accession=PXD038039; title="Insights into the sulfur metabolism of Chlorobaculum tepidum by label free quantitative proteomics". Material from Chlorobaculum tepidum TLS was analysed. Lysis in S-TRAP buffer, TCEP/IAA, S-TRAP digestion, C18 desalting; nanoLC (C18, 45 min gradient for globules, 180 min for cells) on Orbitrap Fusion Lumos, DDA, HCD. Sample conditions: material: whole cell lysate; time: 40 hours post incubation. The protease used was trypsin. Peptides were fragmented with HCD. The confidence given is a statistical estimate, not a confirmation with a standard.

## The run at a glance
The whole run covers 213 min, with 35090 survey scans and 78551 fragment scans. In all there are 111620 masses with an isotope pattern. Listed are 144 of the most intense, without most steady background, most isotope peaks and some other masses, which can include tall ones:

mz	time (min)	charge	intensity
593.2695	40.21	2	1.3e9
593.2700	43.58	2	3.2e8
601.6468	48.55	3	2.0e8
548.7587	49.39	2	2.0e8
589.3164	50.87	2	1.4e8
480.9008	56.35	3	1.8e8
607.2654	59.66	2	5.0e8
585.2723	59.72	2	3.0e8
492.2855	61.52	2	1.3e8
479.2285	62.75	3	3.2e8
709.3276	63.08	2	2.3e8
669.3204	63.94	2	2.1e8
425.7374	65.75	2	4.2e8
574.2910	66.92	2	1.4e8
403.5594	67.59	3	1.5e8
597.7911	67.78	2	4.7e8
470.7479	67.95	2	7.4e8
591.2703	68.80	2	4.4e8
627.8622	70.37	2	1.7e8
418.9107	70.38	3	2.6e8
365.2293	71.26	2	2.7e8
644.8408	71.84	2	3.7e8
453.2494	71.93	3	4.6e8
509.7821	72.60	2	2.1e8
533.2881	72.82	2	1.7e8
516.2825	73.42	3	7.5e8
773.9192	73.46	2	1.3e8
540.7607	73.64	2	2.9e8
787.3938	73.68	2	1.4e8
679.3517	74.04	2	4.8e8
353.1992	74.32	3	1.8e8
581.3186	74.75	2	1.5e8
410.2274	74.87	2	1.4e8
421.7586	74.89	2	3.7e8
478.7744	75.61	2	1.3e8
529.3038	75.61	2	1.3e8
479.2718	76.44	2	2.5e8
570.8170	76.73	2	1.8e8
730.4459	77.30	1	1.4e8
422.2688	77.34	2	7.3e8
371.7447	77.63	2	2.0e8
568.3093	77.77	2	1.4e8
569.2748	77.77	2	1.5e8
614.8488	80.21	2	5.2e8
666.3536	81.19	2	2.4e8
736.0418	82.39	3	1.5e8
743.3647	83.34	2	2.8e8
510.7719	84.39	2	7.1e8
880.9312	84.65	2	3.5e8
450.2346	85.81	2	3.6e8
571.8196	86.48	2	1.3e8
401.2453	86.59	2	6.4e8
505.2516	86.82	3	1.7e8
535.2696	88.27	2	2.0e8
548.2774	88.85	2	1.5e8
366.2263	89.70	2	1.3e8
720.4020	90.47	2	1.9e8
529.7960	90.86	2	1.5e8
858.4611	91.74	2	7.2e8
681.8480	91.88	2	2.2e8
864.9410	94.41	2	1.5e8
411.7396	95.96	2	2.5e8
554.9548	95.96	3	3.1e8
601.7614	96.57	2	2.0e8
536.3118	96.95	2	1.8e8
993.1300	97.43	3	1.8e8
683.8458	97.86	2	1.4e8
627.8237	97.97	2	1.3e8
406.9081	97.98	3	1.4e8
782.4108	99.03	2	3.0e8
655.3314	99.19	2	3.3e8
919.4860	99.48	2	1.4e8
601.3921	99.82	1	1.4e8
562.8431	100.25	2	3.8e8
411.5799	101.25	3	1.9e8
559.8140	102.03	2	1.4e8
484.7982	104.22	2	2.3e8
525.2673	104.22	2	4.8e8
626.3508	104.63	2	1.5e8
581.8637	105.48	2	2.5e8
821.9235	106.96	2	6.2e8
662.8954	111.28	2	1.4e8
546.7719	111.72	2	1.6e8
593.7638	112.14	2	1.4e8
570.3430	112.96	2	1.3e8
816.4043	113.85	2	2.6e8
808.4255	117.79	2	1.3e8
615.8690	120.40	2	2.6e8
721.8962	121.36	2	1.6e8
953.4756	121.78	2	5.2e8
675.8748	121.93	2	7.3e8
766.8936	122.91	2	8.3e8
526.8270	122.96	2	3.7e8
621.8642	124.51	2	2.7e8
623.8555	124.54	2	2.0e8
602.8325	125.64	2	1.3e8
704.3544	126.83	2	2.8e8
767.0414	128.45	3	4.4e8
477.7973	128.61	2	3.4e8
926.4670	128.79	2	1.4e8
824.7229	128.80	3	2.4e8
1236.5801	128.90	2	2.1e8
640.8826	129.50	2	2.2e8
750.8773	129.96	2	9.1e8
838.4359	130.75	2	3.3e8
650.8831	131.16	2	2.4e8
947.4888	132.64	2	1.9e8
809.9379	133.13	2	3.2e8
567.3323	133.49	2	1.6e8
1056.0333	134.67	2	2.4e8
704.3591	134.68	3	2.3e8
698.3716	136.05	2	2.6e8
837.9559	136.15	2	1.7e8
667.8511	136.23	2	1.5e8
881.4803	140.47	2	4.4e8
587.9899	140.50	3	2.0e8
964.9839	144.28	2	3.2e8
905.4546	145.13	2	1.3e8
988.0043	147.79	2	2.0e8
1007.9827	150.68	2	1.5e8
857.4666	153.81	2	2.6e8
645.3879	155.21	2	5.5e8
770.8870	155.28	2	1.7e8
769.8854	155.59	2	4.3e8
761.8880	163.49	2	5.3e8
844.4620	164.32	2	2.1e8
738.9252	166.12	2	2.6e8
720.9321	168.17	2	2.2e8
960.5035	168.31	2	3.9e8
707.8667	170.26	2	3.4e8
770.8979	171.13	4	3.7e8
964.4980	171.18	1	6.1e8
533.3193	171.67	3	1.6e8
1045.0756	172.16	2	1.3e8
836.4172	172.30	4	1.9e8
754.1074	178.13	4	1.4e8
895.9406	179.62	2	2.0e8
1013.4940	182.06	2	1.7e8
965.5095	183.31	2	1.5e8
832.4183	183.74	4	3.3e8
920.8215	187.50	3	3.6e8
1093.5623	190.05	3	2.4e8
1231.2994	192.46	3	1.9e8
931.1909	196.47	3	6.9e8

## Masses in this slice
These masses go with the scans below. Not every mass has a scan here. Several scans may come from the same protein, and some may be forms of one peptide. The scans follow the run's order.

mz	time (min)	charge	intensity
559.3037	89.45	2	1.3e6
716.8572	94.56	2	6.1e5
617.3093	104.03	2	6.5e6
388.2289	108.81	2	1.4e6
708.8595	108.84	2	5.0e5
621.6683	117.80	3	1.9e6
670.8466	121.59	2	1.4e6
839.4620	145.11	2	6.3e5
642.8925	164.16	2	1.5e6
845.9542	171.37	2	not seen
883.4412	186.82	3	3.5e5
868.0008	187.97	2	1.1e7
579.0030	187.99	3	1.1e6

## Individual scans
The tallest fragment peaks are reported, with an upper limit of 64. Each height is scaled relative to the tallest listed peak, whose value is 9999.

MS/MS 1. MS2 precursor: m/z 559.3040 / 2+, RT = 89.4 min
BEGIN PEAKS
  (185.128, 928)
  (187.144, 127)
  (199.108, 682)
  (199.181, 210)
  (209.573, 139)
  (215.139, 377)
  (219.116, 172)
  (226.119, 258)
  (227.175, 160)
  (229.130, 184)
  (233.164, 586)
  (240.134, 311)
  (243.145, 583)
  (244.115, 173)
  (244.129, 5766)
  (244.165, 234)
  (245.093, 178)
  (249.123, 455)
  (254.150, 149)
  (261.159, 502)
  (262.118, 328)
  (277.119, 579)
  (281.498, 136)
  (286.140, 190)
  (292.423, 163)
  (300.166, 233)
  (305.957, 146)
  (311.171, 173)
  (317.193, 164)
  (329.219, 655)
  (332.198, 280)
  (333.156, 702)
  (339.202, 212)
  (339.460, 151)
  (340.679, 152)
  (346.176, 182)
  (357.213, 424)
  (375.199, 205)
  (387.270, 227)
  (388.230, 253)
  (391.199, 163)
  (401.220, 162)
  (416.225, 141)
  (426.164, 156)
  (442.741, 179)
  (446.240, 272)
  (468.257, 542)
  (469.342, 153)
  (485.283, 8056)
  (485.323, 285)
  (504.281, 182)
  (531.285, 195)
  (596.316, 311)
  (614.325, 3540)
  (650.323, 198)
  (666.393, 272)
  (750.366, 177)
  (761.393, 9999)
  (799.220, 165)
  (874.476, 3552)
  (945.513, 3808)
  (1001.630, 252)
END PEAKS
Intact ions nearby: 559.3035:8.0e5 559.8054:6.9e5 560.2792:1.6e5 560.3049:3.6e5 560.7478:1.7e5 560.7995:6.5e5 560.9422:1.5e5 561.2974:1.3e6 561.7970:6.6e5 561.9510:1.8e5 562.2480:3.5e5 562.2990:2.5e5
Explained peaks:
317.193: y3
388.230: y4
485.283: y5
243.145: y5^2+
614.325: y6
761.393: y7
874.476: y8
945.513: y9
244.129: b3
357.213: b4
504.281: b5
229.130: y2-17
300.166: y3-17
468.257: y5-17
596.316: y6-18
226.119: b3-18
339.202: b4-18
329.219: a4
185.128: internal AL
233.164: internal LF-28
240.134: internal PAA
249.123: internal FE-28
261.159: internal LF
277.119: internal FE
311.171: internal PAAA
332.198: internal ALF
Shortlist:
1. TAALFEPAAAR (0.99)
Source protein: histidine kinase (CT0658, Q8KEM9)

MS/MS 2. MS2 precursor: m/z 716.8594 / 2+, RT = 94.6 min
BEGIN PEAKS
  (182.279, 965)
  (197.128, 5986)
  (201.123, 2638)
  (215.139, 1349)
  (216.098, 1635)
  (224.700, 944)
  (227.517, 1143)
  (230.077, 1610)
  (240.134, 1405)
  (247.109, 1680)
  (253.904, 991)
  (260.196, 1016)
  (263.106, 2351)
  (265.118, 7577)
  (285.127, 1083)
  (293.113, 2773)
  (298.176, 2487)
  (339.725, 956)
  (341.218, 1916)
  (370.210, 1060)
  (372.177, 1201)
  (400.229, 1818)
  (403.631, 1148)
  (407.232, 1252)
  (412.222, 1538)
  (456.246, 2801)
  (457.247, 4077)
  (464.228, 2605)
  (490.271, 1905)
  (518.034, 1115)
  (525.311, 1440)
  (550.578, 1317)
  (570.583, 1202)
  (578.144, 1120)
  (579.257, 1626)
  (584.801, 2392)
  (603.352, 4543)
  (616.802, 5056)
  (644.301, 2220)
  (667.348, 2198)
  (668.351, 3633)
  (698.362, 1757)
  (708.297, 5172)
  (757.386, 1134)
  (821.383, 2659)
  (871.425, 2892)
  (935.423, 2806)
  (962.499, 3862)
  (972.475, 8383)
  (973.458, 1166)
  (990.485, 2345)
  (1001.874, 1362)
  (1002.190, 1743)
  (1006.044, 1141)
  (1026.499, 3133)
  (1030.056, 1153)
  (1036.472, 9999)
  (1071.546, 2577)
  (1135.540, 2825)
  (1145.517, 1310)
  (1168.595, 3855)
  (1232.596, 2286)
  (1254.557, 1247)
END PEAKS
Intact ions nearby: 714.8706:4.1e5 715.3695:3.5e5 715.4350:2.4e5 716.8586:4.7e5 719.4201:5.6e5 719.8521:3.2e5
Explained peaks:
464.228: y4
579.257: y5
708.297: y6
821.383: y7
935.423: y8
1036.472: y9
1135.540: y10
1232.596: y11
616.802: y11^2+
201.123: b2
298.176: b3
400.229: y4-64
644.301: y6-64
757.386: y7-64
871.425: y8-64
972.475: y9-64
1071.546: y10-64
1168.595: y11-64
584.801: y11-64^2+
412.222: internal PVTN
Shortlist:
1. SIPVTNIEDAAM(+15.99)R (0.99)
Source protein: histidine kinase (CT0658, Q8KEM9)

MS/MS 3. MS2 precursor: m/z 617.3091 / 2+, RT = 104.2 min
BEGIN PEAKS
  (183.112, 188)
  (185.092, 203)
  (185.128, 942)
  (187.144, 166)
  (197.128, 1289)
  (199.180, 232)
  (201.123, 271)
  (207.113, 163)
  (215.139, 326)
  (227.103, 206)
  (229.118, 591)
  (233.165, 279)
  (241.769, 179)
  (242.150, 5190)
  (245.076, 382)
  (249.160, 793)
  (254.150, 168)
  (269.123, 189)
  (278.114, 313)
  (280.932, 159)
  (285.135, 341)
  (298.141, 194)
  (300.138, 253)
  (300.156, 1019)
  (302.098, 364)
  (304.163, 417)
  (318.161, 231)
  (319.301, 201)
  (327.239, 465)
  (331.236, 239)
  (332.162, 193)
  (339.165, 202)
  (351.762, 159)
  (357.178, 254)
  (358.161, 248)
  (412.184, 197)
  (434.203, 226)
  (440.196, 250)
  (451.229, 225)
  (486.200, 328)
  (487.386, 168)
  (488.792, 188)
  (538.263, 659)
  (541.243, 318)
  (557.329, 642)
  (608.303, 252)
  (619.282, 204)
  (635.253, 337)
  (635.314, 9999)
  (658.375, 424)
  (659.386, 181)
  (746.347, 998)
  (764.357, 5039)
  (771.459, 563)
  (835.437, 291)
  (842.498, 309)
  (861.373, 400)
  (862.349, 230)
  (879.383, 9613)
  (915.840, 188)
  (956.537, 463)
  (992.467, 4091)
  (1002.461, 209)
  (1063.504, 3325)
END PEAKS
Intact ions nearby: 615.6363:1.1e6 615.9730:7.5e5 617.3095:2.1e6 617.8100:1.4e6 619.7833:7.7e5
Explained peaks:
304.163: y2
451.229: y3
538.263: y4
635.314: y5
318.161: y5^2+
764.357: y6
879.383: y7
440.196: y7^2+
992.467: y8
1063.504: y9
242.150: b3
434.203: y3-17
746.347: y6-18
861.373: y7-18
862.349: y7-17
608.303: p-18^2+
185.092: internal PS
185.128: internal LA
201.123: internal LD-28
227.103: internal EP
229.118: internal LD
245.076: internal DE
300.156: internal ALD
332.162: internal PSF
358.161: internal LDE
Shortlist:
1. GLALDEPSFER (0.99)
Source protein: CinA-like protein (CT2029, Q8KAX2)
Probably co-isolated: IYNALTPEALK [z=2] - y3 331.236, y5 557.329, y6 658.375, y7 771.459, y8 842.498, y9 956.537

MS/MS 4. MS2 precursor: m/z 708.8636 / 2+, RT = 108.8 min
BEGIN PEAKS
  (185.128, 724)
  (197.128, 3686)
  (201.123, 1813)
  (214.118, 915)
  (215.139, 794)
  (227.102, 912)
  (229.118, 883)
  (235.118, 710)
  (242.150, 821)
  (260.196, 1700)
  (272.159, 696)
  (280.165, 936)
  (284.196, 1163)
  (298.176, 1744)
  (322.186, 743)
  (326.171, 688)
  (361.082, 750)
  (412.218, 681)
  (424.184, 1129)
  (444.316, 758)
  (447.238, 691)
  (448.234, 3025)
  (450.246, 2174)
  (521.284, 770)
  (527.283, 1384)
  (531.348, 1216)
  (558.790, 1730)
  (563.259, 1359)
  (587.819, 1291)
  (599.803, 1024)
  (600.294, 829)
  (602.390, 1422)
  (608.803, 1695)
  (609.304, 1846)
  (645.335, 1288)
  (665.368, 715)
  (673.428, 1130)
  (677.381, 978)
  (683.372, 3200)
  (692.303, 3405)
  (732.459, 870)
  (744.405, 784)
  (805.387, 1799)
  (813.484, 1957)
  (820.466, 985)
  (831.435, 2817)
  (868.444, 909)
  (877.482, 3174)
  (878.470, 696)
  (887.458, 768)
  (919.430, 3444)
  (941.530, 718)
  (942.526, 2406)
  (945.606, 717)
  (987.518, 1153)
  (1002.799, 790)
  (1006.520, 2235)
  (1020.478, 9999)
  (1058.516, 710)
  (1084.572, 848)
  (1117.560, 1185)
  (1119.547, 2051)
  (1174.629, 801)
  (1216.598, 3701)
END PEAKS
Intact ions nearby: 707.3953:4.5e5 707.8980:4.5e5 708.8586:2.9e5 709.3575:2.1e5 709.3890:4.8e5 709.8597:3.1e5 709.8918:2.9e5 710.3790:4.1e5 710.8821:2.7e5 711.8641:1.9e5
Against scan 2, the neutral mass is about 15.99 Da lighter. Shared peaks include scan 2's b2 and b3. Moved by the same mass: scan 2's y4 to 448.234, y5 to 563.259, y6 to 692.303, y7 to 805.387, y8 to 919.430.
Explained peaks:
448.234: y4
563.259: y5
692.303: y6
805.387: y7
919.430: y8
1020.478: y9
1119.547: y10
1216.598: y11
608.803: y11^2+
201.123: b2
298.176: b3
599.803: y11-18^2+
600.294: y11-17^2+
280.165: b3-18
412.218: internal PVTN
609.304: y11^2+ isotope
Shortlist:
1. SIPVTNIEDAAMR (0.99)
Source protein: histidine kinase (CT0658, Q8KEM9)
Probably co-isolated: LGLQEGM(+15.99)AASAIIK [z=2] - y2 260.196, b3 284.196, y4 444.316, y5 531.348, y6 602.390, y7 673.428, y9 877.482, y10 1006.520

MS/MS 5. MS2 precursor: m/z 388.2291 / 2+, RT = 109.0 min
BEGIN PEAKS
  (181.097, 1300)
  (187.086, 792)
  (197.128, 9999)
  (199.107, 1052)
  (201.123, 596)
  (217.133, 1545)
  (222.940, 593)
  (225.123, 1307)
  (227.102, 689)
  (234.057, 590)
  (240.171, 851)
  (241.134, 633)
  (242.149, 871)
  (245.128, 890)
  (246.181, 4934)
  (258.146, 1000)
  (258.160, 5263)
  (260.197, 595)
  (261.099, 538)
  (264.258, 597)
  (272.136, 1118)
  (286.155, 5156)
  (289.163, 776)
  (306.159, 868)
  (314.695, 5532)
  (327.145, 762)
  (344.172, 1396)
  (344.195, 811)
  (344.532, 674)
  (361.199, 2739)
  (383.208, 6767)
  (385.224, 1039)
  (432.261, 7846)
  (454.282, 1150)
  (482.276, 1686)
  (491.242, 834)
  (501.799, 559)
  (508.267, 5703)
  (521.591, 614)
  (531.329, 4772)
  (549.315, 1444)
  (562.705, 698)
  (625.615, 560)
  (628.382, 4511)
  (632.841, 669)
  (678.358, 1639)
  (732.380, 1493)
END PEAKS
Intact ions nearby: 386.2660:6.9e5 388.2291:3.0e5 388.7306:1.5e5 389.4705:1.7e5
Explained peaks: no ion series assigned
Shortlist: not identified

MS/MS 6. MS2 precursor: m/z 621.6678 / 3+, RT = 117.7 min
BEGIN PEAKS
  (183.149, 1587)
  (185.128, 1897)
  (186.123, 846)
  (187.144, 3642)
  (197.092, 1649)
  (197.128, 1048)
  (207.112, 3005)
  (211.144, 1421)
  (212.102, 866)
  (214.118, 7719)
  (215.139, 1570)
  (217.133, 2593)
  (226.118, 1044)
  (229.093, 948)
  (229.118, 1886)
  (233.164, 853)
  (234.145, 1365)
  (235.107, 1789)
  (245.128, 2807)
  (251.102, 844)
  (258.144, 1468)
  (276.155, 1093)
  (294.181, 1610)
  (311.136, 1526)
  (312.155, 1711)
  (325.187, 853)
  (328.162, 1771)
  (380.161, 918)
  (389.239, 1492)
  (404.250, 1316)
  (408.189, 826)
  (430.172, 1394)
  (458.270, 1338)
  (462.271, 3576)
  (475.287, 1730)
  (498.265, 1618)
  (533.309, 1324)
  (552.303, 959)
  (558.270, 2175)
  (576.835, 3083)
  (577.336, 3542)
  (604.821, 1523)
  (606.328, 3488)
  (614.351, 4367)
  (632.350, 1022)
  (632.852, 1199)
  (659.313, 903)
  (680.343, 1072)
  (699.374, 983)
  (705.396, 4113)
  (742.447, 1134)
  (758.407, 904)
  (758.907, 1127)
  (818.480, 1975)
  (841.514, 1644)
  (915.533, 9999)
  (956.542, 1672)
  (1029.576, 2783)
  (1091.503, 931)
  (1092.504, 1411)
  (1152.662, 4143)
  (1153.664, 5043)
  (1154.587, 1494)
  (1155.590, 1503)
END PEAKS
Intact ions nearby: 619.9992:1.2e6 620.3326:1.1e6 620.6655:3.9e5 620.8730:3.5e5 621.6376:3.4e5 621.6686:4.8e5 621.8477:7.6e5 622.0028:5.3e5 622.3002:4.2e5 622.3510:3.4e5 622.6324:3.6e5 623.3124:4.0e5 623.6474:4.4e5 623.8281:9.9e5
Explained peaks:
276.155: y2
389.239: y3
614.351: y5
742.447: y6
841.514: y7
956.542: y8
1152.662: y10
576.835: y10^2+
758.407: y13^2+
185.128: b2
258.144: y2-18
632.350: y11-18^2+
577.336: y10^2+ isotope
632.852: y11-18^2+ isotope
758.907: y13^2+ isotope
1153.664: y10 isotope
Shortlist:
1. IAYSFEPVDVKPQLEK (0.99)
Source protein: histidine kinase (CT0658, Q8KEM9)

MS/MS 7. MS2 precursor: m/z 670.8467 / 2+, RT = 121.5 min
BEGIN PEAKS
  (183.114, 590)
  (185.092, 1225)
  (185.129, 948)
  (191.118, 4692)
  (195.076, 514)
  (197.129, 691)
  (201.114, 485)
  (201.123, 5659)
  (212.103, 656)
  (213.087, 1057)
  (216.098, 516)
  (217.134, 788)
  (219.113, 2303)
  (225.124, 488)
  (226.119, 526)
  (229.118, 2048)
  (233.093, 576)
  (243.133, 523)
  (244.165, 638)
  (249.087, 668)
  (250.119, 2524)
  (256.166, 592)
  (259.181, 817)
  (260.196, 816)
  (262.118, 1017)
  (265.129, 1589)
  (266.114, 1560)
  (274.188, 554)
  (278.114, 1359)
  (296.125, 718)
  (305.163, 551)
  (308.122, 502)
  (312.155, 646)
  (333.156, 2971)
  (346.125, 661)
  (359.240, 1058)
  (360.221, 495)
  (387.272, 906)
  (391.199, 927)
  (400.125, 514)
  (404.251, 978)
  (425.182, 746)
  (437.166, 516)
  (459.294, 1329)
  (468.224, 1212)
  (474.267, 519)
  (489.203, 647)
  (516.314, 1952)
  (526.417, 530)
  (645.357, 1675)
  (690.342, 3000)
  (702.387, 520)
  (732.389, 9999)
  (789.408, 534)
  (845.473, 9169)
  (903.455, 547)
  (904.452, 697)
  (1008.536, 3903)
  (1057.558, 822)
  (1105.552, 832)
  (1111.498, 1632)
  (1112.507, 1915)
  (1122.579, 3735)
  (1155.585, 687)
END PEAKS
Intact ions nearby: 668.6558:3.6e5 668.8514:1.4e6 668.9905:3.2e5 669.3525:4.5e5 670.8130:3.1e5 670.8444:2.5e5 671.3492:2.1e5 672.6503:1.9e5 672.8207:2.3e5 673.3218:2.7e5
Explained peaks:
274.188: y2
387.272: y3
516.314: y4
645.357: y5
732.389: y6
845.473: y7
1008.536: y8
1122.579: y9
219.113: b2
333.156: b3
1105.552: y9-17
191.118: a2
305.163: a3
183.114: internal LS-18
201.123: internal LS
225.124: internal EI-18
243.133: internal EI
250.119: internal NY-28
262.118: internal FN
278.114: internal NY
346.125: internal SEE
391.199: internal NYL
425.182: internal FNY
Shortlist:
1. AFNYLSEEIVR (0.99)
Source protein: histidine kinase (CT0658, Q8KEM9)

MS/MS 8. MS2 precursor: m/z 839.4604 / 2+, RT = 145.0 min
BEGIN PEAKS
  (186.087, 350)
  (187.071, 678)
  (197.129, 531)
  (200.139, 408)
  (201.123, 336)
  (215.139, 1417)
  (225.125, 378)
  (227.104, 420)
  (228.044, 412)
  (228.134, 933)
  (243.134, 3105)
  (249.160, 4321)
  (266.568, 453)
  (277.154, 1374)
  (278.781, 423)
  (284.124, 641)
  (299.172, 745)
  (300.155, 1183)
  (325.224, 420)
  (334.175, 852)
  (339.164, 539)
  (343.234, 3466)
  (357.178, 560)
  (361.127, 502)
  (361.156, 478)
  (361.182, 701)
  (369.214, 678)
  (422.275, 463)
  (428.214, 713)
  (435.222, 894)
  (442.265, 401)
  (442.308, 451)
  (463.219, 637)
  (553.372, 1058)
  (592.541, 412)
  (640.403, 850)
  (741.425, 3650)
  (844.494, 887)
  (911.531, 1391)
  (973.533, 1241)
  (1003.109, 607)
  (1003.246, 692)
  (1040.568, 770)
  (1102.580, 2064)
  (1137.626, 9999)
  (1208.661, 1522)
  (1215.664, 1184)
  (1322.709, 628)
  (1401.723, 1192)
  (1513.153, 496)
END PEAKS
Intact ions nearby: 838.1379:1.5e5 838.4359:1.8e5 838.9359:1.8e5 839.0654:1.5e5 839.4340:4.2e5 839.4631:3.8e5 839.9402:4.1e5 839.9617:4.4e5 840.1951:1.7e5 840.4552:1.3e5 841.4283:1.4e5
Explained peaks:
361.182: y3
741.425: y7
911.531: y9
1040.568: y10
1137.626: y11
1208.661: y12
1322.709: y13
243.134: b2
225.125: b2-18
215.139: a2
186.087: internal NA
187.071: internal EG
200.139: internal LN-28
227.104: internal PE
228.134: internal LN
284.124: internal PEG
299.172: internal LNA
300.155: internal EGL
339.164: internal ELN-18
357.178: internal ELN
428.214: internal ELNA
Shortlist:
1. IELNAPEGLPAVLADR (0.99)
Source protein: histidine kinase (CT0658, Q8KEM9)
Probably co-isolated: YLGEIEEGFSPLPVK [z=2] - b2 277.154, b3 334.175, y3 343.234, b4 463.219, y5 553.372, y6 640.403, y8 844.494, y9 973.533, y10 1102.580, y11 1215.664, y13 1401.723

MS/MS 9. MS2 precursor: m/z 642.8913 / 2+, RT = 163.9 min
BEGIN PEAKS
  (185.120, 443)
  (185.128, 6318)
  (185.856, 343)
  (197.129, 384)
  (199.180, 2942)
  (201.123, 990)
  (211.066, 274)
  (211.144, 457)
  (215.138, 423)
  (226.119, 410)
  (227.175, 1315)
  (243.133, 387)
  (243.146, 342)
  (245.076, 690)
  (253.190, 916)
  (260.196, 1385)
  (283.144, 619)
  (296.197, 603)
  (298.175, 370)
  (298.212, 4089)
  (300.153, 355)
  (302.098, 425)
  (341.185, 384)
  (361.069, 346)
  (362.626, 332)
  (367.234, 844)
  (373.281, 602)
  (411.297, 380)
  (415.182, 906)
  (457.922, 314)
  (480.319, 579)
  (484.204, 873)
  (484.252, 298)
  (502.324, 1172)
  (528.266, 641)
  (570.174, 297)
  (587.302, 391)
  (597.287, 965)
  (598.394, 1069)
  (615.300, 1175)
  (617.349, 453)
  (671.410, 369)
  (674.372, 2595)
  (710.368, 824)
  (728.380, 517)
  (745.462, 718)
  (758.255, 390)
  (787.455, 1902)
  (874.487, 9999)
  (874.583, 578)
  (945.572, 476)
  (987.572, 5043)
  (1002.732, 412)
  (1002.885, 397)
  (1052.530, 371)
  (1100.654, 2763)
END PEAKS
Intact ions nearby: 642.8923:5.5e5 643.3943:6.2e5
Explained peaks:
260.196: y2
373.281: y3
502.324: y4
617.349: y5
674.372: y6
787.455: y7
874.487: y8
987.572: y9
1100.654: y10
185.128: b2
298.212: b3
411.297: b4
480.319: b5-18
199.180: internal II-28
201.123: internal IS
215.138: internal EL-28
227.175: internal II
243.133: internal EL
245.076: internal DE
302.098: internal GDE
415.182: internal IGDE
Shortlist:
1. AIIISIGDELLK (0.99)
Source protein: CinA-like protein (CT2029, Q8KAX2)

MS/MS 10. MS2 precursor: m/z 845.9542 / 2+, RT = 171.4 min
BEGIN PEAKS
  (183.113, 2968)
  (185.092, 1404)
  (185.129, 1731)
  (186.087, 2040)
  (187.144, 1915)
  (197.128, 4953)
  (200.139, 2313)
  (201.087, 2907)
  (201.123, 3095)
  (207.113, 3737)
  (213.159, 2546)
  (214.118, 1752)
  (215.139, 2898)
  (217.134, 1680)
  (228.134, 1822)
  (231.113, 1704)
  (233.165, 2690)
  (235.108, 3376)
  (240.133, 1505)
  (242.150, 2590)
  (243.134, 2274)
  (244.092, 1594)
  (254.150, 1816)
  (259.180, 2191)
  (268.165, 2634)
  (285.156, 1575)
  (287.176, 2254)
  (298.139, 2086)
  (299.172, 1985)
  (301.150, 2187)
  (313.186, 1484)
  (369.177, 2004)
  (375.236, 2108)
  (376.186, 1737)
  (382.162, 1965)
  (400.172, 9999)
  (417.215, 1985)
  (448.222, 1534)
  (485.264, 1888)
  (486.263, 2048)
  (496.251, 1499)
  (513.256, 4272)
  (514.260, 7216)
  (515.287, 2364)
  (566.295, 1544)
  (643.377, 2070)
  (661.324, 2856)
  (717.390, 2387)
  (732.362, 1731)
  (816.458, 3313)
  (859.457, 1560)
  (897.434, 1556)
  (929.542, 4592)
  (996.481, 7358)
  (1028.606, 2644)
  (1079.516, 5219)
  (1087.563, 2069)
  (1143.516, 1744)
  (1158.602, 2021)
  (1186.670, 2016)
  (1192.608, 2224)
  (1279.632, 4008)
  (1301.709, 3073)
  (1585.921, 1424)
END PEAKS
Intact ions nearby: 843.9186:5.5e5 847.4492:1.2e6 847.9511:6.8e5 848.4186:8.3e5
Explained peaks:
375.236: y3
717.390: y6
816.458: y7
929.542: y8
1028.606: y9
1186.670: y11
1301.709: y12
242.150: b3
Shortlist:
1. GALFDGTVLVINDVTR with an M+1 precursor (0.90)
Source protein: histidine kinase (CT0658, Q8KEM9)

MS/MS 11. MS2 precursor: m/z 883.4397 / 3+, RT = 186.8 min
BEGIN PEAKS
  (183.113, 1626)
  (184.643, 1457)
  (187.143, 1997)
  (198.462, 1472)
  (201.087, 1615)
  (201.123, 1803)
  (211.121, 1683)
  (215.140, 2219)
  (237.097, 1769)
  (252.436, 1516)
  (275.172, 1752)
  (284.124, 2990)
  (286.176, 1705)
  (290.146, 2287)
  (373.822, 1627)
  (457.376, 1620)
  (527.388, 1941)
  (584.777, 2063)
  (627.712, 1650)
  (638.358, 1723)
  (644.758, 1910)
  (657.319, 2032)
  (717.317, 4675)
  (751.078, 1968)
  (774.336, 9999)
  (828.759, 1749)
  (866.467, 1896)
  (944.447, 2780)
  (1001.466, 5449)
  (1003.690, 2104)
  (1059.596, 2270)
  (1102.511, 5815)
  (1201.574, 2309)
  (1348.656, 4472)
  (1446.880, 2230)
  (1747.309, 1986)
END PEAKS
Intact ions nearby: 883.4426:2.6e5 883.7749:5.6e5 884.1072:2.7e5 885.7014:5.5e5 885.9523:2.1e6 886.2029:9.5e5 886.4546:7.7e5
Explained peaks:
290.146: y2
717.317: y6
774.336: y7
944.447: y9
1001.466: y10
1102.511: y11
1348.656: y13
284.124: b3-18
183.113: internal VT-18
187.143: internal TL-28
201.087: internal EA
201.123: internal VT
215.140: internal TL
286.176: internal TLA
Shortlist:
1. DSVTLALTEAEAVFVTGGLGPTNDDR (0.90)
Source protein: CinA-like protein (CT2029, Q8KAX2)

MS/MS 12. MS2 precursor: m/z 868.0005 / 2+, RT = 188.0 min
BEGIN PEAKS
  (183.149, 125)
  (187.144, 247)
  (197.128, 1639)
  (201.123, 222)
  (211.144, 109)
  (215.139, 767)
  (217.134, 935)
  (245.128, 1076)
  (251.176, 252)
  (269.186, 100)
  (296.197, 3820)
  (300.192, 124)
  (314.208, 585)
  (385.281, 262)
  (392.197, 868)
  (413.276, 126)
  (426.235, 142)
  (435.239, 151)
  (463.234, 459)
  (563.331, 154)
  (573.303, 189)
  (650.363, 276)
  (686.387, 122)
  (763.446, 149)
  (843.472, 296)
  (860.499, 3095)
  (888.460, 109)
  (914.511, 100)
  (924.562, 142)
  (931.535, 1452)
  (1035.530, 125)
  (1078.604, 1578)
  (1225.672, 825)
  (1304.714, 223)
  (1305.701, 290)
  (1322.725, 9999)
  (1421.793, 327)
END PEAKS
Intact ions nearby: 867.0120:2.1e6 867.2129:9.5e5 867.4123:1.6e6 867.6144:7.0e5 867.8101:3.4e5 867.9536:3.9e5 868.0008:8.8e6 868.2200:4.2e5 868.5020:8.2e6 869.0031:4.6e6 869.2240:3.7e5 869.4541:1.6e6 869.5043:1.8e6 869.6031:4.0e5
Explained peaks:
563.331: y5
650.363: y6
763.446: y7
860.499: y8
931.535: y9
1078.604: y10
1225.672: y11
1322.725: y12
1421.793: y13
215.139: b2
314.208: b3
413.276: b4
843.472: y8-17
914.511: y9-17
1304.714: y12-18
1305.701: y12-17
197.128: b2-18
296.197: b3-18
187.144: a2
385.281: a4
183.149: internal PL-28
201.123: internal TV
211.144: internal PL
217.134: internal PF-28
245.128: internal PF
300.192: internal TVV
392.197: internal PFF
426.235: internal PLSGA
463.234: internal PFFA
573.303: internal PLSGAF
Shortlist:
1. LTVVPFFAPLSGAFIR (0.99)
Source protein: CinA-like protein (CT2029, Q8KAX2)

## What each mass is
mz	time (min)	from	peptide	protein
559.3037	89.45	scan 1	TAALFEPAAAR	histidine kinase (Q8KEM9)
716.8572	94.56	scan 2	SIPVTNIEDAAM(+15.99)R	histidine kinase (Q8KEM9)
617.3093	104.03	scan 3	GLALDEPSFER	CT2029
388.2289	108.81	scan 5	unknown	-
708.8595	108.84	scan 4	SIPVTNIEDAAMR	histidine kinase (Q8KEM9)
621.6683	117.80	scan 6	IAYSFEPVDVKPQLEK	histidine kinase (Q8KEM9)
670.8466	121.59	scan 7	AFNYLSEEIVR	histidine kinase (Q8KEM9)
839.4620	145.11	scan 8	IELNAPEGLPAVLADR	histidine kinase (Q8KEM9)
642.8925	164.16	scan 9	AIIISIGDELLK	CT2029
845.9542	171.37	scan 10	GALFDGTVLVINDVTR with an M+1 precursor	histidine kinase (Q8KEM9)
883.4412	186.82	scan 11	DSVTLALTEAEAVFVTGGLGPTNDDR	CT2029
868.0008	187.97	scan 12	LTVVPFFAPLSGAFIR	CT2029
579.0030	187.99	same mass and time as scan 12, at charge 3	LTVVPFFAPLSGAFIR	CT2029

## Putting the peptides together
- Scans 1, 2, 4, 6, 7, 8 and 10: 6 peptides of histidine kinase (CT0658, Q8KEM9). These scans cover residues 40-50, 98-110, 150-165, 241-267 and 272-287 of its 399 residues.
- Scans 3, 9, 11 and 12: 4 peptides of CinA-like protein (CT2029, Q8KAX2). These scans cover residues 3-14, 51-76, 88-98 and 166-181 of its 423 residues.